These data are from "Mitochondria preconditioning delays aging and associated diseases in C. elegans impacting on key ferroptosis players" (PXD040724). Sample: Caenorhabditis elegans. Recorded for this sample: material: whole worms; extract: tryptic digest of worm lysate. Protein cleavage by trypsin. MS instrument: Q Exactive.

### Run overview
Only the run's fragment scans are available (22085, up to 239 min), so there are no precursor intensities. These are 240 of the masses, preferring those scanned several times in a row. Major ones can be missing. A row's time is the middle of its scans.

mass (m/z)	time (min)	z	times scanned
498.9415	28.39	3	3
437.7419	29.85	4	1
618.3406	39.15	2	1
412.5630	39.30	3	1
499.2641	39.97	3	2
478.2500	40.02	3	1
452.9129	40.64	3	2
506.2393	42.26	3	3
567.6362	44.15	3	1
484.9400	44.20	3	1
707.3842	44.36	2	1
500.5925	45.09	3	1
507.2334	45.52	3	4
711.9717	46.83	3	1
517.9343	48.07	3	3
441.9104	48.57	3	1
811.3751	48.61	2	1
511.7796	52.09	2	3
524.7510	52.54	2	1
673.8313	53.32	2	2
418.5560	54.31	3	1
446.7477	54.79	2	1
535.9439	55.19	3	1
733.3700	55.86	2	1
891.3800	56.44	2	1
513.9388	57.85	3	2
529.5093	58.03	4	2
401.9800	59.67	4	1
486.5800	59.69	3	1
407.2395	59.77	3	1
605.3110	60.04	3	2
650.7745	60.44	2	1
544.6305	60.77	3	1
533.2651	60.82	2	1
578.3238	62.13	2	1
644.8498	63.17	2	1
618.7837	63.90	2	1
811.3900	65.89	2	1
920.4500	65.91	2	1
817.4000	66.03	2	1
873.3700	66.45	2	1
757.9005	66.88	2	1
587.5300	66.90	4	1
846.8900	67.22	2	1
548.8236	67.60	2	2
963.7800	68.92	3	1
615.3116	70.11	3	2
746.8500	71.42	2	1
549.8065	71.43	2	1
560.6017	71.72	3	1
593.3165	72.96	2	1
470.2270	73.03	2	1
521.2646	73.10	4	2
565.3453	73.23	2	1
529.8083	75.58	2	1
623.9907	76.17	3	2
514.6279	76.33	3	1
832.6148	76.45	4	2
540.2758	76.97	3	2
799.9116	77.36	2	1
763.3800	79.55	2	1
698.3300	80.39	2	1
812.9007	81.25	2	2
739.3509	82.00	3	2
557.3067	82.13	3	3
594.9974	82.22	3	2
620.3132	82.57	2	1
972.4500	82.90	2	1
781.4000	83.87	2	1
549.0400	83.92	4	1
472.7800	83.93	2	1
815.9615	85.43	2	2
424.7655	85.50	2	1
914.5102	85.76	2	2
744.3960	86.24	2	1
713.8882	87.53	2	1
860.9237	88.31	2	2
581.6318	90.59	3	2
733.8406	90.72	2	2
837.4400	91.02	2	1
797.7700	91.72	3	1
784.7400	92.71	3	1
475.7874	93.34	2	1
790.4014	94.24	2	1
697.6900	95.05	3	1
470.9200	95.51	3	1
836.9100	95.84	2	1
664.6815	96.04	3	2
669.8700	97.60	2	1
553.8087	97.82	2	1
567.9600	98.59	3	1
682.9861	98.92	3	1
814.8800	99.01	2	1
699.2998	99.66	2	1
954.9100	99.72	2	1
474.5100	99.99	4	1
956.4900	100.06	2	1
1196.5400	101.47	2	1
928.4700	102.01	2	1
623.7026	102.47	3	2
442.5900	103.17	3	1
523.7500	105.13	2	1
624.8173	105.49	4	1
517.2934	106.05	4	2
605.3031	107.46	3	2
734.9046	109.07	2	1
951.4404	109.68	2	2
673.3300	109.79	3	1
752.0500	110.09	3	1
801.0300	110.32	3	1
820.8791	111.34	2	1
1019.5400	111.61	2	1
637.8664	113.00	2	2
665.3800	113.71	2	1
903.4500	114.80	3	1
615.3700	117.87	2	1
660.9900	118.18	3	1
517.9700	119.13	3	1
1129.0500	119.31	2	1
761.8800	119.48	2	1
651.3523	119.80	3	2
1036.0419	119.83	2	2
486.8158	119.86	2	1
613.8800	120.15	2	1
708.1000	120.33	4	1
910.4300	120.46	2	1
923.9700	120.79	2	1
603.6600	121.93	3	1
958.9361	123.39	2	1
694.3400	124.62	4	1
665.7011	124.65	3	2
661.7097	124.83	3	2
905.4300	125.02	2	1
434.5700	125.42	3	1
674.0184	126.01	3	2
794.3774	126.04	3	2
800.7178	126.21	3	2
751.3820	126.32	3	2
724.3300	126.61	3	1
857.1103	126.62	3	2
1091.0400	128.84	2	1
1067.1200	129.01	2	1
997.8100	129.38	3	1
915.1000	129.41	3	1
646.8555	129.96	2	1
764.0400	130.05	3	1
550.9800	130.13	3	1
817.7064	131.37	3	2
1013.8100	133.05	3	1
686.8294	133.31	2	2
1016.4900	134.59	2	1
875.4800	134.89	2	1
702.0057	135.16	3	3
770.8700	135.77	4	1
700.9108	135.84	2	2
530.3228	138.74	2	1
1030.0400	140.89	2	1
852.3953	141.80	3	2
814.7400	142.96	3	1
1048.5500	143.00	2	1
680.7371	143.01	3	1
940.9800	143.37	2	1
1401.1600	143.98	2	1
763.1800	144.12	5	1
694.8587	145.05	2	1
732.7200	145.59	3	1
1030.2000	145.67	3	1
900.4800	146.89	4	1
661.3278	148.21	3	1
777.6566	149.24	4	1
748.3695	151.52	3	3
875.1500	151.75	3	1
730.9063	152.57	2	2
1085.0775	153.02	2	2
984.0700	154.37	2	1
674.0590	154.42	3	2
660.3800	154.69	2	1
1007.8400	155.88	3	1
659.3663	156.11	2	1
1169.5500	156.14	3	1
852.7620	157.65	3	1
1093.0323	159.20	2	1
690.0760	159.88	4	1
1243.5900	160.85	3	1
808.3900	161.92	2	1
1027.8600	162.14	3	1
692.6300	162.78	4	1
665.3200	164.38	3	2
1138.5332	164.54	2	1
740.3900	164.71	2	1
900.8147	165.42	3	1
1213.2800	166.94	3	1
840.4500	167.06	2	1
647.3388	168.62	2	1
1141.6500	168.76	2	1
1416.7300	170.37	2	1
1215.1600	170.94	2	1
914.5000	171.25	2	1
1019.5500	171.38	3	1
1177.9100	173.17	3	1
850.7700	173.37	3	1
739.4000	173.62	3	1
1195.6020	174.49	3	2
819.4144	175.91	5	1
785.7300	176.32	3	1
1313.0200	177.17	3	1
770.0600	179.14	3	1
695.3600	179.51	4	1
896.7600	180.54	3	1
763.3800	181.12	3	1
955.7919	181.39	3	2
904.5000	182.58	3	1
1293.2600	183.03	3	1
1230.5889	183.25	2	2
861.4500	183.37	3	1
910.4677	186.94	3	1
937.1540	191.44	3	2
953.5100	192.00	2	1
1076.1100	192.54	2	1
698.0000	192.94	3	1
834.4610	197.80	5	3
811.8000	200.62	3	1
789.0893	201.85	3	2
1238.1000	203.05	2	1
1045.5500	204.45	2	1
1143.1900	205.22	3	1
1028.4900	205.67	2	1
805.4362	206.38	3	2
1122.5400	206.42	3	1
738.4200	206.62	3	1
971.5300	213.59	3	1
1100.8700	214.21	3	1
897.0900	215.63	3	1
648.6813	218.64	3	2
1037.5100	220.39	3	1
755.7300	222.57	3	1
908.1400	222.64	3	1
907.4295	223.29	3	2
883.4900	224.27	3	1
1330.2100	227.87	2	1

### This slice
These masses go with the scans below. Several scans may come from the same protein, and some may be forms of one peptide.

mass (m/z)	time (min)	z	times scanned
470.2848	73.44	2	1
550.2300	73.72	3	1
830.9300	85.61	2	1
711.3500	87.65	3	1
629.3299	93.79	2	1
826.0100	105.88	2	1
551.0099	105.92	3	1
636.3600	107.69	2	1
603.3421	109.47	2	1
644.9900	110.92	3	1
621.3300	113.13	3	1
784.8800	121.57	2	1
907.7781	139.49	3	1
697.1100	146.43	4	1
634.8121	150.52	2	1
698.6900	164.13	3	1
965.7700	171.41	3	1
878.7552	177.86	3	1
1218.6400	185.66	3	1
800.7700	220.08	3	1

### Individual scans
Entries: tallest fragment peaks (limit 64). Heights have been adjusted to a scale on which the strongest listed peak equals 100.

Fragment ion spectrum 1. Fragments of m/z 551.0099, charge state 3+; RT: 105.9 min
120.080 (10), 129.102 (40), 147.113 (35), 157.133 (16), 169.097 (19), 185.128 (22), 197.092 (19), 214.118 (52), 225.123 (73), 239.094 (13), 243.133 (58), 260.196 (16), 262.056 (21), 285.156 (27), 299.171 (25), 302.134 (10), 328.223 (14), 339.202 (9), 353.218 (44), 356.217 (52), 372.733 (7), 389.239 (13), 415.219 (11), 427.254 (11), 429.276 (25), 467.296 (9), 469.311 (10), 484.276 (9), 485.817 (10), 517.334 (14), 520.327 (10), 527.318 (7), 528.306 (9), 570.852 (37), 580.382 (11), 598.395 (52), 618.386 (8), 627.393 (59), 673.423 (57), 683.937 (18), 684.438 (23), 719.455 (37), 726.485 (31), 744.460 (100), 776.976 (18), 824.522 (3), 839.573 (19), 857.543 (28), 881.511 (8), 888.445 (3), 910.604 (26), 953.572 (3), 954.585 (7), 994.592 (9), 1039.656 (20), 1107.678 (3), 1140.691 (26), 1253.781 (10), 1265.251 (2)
Candidates: {"VNALLTEAIKPQILK": 0.99}
Fragment annotation: y1 147.113, y2 260.196, y5 598.395, y6 726.485, y7 839.573, y8 910.604, y9 1039.656, y9++ 520.327, y10 1140.691, y10++ 570.852, y11 1253.781, y11++ 627.393, y12++ 683.937, y13++ 719.455, b2 214.118, b3 285.156, b10++ 527.318, y1-H2O 129.102, y11-H2O++ 618.386, b2-NH3 197.092, int NAL 299.171, int TEA 302.134, int LLT 328.223, int PQI 339.202, int LTEA 415.219, int IKPQ 467.296, y12++ isotope 684.438

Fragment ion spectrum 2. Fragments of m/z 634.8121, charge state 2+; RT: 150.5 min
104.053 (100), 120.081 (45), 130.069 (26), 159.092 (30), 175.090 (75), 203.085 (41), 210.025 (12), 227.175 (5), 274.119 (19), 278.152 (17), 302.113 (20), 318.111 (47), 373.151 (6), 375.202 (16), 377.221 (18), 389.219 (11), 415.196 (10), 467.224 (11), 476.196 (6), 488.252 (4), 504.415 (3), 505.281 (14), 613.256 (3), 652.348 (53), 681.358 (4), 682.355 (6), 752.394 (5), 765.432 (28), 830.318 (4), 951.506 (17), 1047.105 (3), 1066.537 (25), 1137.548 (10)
Candidates: {"MADWLFQVMK": 0.99}
Fragment annotation: y2 278.152, y3 377.221, y4 505.281, y5 652.348, y6 765.432, y7 951.506, y8 1066.537, b2 203.085, b3 318.111, y4-NH3 488.252, a2 175.090, int DW-CO 274.119, int DW 302.113, int ADW 373.151, int FQV 375.202, int LFQ 389.219, int DWL 415.196, M immonium 104.053, F immonium 120.081, W immonium 159.092

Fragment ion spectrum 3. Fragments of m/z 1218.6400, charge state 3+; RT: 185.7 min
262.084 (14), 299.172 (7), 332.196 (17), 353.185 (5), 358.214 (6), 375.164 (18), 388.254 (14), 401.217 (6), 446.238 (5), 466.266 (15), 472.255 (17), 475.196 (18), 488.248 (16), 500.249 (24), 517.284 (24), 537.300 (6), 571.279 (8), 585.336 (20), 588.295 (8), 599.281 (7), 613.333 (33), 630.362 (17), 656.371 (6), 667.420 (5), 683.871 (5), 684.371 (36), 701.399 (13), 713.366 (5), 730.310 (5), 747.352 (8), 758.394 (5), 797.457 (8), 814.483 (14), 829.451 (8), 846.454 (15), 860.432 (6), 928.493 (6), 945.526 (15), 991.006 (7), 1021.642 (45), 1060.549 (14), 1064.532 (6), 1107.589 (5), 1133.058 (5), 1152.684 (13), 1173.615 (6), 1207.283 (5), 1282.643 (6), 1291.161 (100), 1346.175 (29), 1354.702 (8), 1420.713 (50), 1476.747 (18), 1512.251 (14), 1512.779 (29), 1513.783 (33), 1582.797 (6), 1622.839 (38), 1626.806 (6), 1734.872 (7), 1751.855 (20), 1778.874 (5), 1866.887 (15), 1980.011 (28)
Candidates: {"LAFANLALMQPNYLILDEPTNHLDVETVEALGK isolated at M+1": 0.55, "LAFANLALMQPN(+0.98)YLILDEPTNHLDVETVEALGK": 0.45}
The extra dalton could be deamidation or an isotope peak.
Fragment annotation, taking the likeliest candidate: y4 388.254, y8 846.454, y10 1060.549, y11 1173.615, y15 1622.839, y16 1751.855, y17 1866.887, y18 1980.011, y26++ 1476.747, y27++ 1512.251, y31++ 1734.872, b3 332.196, b5 517.284, b6 630.362, b7 701.399, b8 814.483, b9 945.526, b24++ 1354.702, b5-NH3 500.249, b6-NH3 613.333, b7-NH3 684.371, b8-NH3 797.457, b9-NH3 928.493, b24-NH3++ 1346.175, int ANL 299.172, int PNY 375.164, int FANL 446.238, int PNYL 488.248

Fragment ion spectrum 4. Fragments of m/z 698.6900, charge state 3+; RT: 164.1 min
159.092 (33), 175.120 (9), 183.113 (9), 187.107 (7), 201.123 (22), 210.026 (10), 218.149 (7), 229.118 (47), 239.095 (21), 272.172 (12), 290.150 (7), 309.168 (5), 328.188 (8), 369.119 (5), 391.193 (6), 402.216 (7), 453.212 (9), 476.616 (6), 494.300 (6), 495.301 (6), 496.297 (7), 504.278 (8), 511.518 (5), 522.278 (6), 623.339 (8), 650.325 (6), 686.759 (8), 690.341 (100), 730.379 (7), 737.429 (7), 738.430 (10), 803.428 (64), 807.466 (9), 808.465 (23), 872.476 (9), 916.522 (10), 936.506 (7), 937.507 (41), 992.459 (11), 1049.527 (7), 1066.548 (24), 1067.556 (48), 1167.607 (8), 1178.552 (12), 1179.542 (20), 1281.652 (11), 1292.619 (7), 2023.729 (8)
Candidates: {"SKLNSEAFDWLLGEIESR": 0.90}
Fragment annotation: y1 175.120, y3 391.193, y4 504.278, y6 690.341, y7 803.428, y7++ 402.216, y8 916.522, b7 730.379, b9 992.459, b10 1178.552, W immonium 159.092

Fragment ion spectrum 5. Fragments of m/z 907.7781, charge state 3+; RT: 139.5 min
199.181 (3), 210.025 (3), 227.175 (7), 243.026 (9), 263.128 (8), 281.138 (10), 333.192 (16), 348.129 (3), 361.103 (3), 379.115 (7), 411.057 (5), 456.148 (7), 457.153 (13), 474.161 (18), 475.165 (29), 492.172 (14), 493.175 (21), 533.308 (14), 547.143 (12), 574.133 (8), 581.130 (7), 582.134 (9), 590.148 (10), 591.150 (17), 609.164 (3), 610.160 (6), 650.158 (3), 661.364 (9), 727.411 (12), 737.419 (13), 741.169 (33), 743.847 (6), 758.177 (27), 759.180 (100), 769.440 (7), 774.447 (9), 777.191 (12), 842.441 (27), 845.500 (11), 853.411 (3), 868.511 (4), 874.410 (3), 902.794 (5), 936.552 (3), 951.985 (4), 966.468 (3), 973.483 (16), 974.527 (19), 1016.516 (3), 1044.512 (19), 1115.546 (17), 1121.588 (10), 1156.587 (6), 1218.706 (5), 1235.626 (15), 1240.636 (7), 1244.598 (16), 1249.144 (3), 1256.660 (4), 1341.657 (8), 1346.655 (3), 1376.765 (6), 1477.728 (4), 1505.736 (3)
Candidates: {"RLEQTVDMAAENQNFEALQSIWK": 0.99}
Fragment annotation: y2 333.192, y4 533.308, y5 661.364, y6 774.447, y7 845.500, y8 974.527, y9 1121.588, y10 1235.626, y12 1477.728, b6 727.411, b7 842.441, b8 973.483, b9 1044.512, b10 1115.546, b11 1244.598, b13++ 743.847, b15++ 874.410, y11-NH3 1346.655, a9 1016.516

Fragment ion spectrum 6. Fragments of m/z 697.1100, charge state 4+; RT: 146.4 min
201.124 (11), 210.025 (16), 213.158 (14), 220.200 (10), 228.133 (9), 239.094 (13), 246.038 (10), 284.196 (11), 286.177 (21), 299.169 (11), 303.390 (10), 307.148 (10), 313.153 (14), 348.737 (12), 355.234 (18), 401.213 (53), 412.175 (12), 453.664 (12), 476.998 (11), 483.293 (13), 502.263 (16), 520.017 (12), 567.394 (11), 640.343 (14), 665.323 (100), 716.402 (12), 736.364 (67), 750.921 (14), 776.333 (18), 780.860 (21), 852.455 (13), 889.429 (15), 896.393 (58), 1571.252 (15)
Candidates: {"LVQAALAPIMDETHALTIC(+57.02)AYTPER isolated at M+1": 0.90}
Fragment annotation: y3 401.213, y4 502.263, y5 665.323, y6 736.364, y7 896.393, b2 213.158, b5 483.293, int VQ 228.133, int ALT 286.177, int VQA 299.169

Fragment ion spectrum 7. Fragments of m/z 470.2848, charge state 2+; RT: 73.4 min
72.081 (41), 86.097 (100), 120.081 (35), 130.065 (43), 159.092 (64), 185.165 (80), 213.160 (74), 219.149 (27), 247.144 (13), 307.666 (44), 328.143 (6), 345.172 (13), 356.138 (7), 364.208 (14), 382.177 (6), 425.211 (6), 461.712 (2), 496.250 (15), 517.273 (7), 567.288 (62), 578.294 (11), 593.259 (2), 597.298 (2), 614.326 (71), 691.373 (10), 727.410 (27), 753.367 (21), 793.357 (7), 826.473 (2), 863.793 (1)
Candidates: {"LVLPNVER": 0.99}
Fragment annotation: y4 517.273, y5 614.326, y5++ 307.666, y6 727.410, y6++ 364.208, y7 826.473, b2 213.160, y5-NH3 597.298, a2 185.165, V immonium 72.081, L/I immonium 86.097
Looks chimeric with: WWAASYR [z=2] - y3 425.211, y4 496.250, y5 567.288, y6 753.367

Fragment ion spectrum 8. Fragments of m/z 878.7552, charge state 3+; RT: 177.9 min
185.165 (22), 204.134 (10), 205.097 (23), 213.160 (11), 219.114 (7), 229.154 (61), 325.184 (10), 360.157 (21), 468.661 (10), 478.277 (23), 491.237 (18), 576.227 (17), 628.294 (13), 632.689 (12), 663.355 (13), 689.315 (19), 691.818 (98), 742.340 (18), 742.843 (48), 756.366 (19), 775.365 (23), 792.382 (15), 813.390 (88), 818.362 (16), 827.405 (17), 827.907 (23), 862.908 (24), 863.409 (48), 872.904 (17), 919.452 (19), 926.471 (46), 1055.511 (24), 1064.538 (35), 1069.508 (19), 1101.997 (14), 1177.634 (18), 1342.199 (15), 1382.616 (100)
Candidates: {"GFVENSYLAGLTPSEFFFHAMGGR": 0.90}
Fragment annotation: y5 491.237, y6 628.294, y7 775.365, y9 1069.508, y12 1382.616, y12++ 691.818, y13++ 742.340, y15++ 827.405, y16++ 862.908, y17++ 919.452, b2 205.097, y15++ isotope 827.907, y16++ isotope 863.409

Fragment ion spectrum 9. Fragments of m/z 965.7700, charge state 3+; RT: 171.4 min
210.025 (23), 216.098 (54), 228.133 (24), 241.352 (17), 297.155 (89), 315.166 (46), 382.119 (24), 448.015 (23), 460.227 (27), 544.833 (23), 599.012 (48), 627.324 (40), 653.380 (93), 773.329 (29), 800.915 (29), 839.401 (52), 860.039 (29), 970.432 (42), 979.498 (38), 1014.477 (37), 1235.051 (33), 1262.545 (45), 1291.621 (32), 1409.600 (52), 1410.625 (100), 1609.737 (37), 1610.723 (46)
Candidates: {"NTVIAEDEEWVSIFYEMPDHDLSR": 0.90}
Fragment annotation: y5 627.324, y7 839.401, y8 970.432, y10 1262.545, y11 1409.600, y13 1609.737, b2 216.098, b3 315.166, b3-H2O 297.155

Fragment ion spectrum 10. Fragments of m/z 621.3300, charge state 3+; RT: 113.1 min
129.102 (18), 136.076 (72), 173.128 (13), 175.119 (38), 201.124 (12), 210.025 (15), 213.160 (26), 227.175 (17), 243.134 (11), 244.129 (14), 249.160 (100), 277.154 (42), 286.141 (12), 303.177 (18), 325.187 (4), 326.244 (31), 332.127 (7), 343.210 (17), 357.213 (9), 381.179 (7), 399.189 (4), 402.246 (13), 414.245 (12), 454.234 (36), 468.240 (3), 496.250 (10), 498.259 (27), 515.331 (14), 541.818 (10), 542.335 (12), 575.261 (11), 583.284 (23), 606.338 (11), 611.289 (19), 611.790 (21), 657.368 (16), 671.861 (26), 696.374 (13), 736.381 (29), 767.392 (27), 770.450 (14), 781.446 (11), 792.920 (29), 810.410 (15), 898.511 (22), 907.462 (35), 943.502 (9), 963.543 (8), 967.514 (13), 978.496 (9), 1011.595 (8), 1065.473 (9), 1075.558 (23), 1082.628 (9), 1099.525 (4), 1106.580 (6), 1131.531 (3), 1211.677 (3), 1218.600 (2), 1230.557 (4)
Candidates: {"LYIEMEALQLDKAPAR isolated at M+1": 0.99}
Fragment annotation: y1 175.119, y3 343.210, y4 414.245, y5 542.335, y6 657.368, y7 770.450, y8 898.511, y9 1011.595, y10 1082.628, y10++ 541.818, y11 1211.677, y11++ 606.338, y12++ 671.861, y13++ 736.381, y14++ 792.920, b2 277.154, a2 249.160, int IE 243.134, int DK 244.129, int MEA 332.127, int LDK 357.213, Y immonium 136.076

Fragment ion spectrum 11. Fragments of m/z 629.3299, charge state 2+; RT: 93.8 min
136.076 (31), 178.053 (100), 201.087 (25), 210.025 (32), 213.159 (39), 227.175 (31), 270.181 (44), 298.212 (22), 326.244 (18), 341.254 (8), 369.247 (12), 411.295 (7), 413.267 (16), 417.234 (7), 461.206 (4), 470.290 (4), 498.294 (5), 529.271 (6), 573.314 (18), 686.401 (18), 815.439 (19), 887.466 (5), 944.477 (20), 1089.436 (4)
Candidates: {"AEIEEIAMVPR": 0.99}
Fragment annotation: y5 573.314, y6 686.401, y7 815.439, y8 944.477, b2 201.087

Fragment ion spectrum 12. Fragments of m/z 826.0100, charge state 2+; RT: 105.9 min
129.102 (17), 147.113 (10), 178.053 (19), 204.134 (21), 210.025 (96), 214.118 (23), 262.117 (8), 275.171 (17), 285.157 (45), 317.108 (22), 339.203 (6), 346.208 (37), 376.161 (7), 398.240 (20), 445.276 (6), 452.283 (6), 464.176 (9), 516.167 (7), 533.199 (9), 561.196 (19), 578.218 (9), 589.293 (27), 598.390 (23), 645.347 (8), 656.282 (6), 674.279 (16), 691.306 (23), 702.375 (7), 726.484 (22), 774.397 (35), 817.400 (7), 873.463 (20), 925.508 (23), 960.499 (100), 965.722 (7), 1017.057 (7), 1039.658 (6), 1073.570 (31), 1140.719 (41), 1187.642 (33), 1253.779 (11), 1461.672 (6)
Same neutral mass as scan 1, in a different charge state and at about the same time. The peaks in common include scan 1's b2, b3, y1, y5, y6, y9 and y11.
Candidates: {"VNALLTEAIKPQILK": 0.99}
Fragment annotation: y1 147.113, y5 598.390, y6 726.484, y9 1039.658, y11 1253.779, b2 214.118, b3 285.157, b4 398.240, y1-H2O 129.102, int PQI 339.203, int PQIL 452.283

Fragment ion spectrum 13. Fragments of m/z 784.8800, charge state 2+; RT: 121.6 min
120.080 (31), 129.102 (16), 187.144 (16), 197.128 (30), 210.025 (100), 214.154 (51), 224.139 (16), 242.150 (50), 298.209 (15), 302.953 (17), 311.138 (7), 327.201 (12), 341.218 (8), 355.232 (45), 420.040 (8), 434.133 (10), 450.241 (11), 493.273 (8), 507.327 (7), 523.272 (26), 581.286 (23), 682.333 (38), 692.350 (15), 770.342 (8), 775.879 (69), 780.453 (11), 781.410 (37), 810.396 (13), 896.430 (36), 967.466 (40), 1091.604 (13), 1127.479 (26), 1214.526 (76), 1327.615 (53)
Candidates: {"QLLSC(+57.02)ADVTMAFGR": 0.99}
Fragment annotation: y4 450.241, y5 581.286, y6 682.333, y7 781.410, y8 896.430, y9 967.466, y10 1127.479, y11 1214.526, y12 1327.615, b2 242.150, b3 355.232, b2-H2O 224.139, b7-H2O 770.342, a2 214.154, parent-H2O++ 775.879, int SC(+57.02)AD 434.133, F immonium 120.080

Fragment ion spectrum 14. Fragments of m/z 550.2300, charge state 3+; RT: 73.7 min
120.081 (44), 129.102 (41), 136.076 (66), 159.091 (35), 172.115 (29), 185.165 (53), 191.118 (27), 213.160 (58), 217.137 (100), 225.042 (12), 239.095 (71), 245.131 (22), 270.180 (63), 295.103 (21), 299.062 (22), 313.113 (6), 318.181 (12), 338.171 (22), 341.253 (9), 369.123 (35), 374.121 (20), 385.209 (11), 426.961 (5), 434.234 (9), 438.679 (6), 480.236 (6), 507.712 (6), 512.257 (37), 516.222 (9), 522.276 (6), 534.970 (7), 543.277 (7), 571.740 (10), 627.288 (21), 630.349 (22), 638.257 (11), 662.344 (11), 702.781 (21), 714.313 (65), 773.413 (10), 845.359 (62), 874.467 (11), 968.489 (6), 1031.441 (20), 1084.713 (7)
Candidates: {"MLEDEWMSDHAER": 0.99}
Fragment annotation: y4 512.257, y5 627.288, y6 714.313, y7 845.359, y8 1031.441, y8++ 516.222, y10++ 638.257, y11++ 702.781, b2 245.131, y8-NH3++ 507.712, y9-H2O++ 571.740, a2 217.137, int EDE 374.121, W immonium 159.091

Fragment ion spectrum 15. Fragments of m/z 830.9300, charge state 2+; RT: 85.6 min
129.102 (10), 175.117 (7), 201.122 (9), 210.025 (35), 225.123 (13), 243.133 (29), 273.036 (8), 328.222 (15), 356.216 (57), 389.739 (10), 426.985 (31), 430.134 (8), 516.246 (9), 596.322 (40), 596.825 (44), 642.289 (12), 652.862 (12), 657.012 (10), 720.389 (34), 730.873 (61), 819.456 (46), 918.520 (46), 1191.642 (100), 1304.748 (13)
Candidates: {"LSPDGC(+57.02)IVVTSSIQGK": 0.90}
Fragment annotation: y7 720.389, y8 819.456, y9 918.520, y11 1191.642, y11++ 596.322, y14++ 730.873, b2 201.122, y1-H2O 129.102, int PDGC(+57.02)IV 642.289, y11++ isotope 596.825

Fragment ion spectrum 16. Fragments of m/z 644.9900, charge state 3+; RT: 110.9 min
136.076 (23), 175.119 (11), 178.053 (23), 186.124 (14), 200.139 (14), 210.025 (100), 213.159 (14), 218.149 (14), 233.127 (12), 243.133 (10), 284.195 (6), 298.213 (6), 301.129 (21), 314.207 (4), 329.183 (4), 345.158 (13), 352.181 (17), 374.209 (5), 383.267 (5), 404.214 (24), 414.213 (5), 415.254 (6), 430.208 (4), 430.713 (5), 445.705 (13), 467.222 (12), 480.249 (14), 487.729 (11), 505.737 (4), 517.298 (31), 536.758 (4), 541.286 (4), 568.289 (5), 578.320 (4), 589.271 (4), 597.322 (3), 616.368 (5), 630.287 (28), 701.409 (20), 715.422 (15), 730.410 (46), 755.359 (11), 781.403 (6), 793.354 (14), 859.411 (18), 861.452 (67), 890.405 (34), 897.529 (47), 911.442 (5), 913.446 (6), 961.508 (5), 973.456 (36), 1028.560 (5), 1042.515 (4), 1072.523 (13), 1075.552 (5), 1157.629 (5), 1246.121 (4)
Candidates: {"YHLGPYQNVMNVIGEAK": 0.99}
Fragment annotation: y2 218.149, y4 404.214, y5 517.298, y6 616.368, y7 730.410, y8 861.452, b2 301.129, b3 414.213, b5 568.289, b7 859.411, b7++ 430.208, b8 973.456, b9 1072.523, b9++ 536.758, y2-H2O 200.139, y3-H2O 329.183, int NVM 345.158, Y immonium 136.076, b7++ isotope 430.713

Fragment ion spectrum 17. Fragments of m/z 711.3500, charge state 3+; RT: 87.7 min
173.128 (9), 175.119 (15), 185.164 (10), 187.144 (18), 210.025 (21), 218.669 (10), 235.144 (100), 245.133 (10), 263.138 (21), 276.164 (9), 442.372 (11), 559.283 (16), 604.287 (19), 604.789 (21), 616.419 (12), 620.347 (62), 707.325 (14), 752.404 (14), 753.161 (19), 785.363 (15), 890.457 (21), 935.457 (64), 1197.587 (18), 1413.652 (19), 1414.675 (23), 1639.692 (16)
Candidates: {"YVGQATVSEFEETAPGKYR": 0.90}
Fragment annotation: y1 175.119, y5 620.347, y10 1197.587, y12 1413.652, y12++ 707.325, b2 263.138, b9 935.457, b2-H2O 245.133, a2 235.144

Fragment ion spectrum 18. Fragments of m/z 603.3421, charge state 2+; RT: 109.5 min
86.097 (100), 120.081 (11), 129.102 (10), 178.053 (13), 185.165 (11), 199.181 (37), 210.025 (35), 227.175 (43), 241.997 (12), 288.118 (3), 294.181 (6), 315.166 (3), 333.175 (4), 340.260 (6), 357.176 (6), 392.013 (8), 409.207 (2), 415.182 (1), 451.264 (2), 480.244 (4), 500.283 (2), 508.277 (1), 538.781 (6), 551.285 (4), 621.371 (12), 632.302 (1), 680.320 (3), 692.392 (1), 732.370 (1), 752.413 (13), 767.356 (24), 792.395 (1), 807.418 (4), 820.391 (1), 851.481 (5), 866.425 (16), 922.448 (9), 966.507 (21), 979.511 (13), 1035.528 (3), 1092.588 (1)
Candidates: {"LLIVSEAFEGK": 0.99}
Fragment annotation: y3 333.175, y4 480.244, y5 551.285, y6 680.320, y7 767.356, y8 866.425, y9 979.511, y10 1092.588, b2 227.175, b3 340.260, y1-H2O 129.102, y3-H2O 315.166, a2 199.181, int SEA 288.118, L/I immonium 86.097, F immonium 120.081

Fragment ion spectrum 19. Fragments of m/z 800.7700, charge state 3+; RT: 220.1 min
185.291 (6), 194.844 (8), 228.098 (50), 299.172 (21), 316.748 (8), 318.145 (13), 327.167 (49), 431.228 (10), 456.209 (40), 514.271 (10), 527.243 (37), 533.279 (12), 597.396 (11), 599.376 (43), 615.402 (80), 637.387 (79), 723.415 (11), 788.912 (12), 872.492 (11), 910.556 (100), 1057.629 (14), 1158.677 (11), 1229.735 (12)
Candidates: {"(+42.01)-ANVEAIPGYLTATFPTLPIEIK": 0.90}
Fragment annotation: y5 599.376, y8 910.556, y9 1057.629, y10 1158.677, b2 228.098, b3 327.167, b4 456.209, b5 527.243, a3 299.172, int PGY 318.145, int IPGY 431.228

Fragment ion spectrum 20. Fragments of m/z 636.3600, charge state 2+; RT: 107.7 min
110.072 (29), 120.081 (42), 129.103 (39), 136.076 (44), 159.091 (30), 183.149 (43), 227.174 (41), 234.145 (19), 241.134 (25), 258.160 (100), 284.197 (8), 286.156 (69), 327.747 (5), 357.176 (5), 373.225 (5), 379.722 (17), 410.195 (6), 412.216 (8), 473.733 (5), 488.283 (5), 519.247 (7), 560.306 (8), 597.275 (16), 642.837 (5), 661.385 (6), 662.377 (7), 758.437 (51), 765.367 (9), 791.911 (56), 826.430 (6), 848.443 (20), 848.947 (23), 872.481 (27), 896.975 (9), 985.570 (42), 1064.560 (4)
Candidates: unassigned

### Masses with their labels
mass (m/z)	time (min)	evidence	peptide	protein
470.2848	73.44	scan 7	LVLPNVER	GyrI-like small molecule binding domain-containing protein (Q7JPE4)
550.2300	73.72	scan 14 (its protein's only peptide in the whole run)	MLEDEWMSDHAER	odr-4 (rests on one peptide)
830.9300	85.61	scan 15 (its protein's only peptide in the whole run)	LSPDGC(+57.02)IVVTSSIQGK	dhs-30 (rests on one peptide)
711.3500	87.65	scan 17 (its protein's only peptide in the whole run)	YVGQATVSEFEETAPGKYR	Histidine phosphatase family protein (Q9BL94) (rests on one peptide)
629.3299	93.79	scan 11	AEIEEIAMVPR	ama-1
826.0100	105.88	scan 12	VNALLTEAIKPQILK	BolA family protein (Q69ZI6)
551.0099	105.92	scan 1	VNALLTEAIKPQILK	BolA family protein (Q69ZI6)
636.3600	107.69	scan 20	unknown	-
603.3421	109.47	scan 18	LLIVSEAFEGK	BolA family protein (Q69ZI6)
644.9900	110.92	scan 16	YHLGPYQNVMNVIGEAK	GyrI-like small molecule binding domain-containing protein (Q7JPE4)
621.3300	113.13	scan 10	LYIEMEALQLDKAPAR isolated at M+1	abcf-3
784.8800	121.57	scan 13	QLLSC(+57.02)ADVTMAFGR	abcf-3
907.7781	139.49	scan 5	RLEQTVDMAAENQNFEALQSIWK	abcf-3
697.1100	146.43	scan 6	LVQAALAPIMDETHALTIC(+57.02)AYTPER isolated at M+1	BolA family protein (Q69ZI6)
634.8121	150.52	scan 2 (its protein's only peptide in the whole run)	MADWLFQVMK	ost-1 (rests on one peptide)
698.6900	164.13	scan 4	SKLNSEAFDWLLGEIESR	ama-1
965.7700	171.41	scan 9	NTVIAEDEEWVSIFYEMPDHDLSR	ama-1
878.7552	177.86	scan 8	GFVENSYLAGLTPSEFFFHAMGGR	ama-1
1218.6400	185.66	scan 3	LAFANLALMQPNYLILDEPTNHLDVETVEALGK isolated at M+1 (uncertain)	abcf-3
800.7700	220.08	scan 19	(+42.01)-ANVEAIPGYLTATFPTLPIEIK	abcf-3

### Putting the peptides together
- Scans 1, 6, 12 and 18: 3 peptides of BolA family protein (CELE_T12D8.10, Q69ZI6). These scans cover residues 8-22, 37-47 and 55-79 of its 98 residues.
- Scans 3, 5, 10, 13 and 19: 5 peptides of ABC transporter domain-containing protein (abcf-3, Q20306). These scans cover residues 2-23, 92-114, 192-205, 296-311 and 624-656 of its 712 residues.
- Scans 4, 8, 9 and 11: 4 peptides of DNA-directed RNA polymerase II subunit RPB1 (ama-1, P16356). These scans cover residues 507-517, 815-838, 1052-1069 and 1177-1200 of its 1856 residues.
- Scans 7 and 16: 2 peptides of GyrI-like small molecule binding domain-containing protein (CELE_T24H7.9, Q7JPE4). These scans cover residues 51-67 and 127-134 of its 239 residues.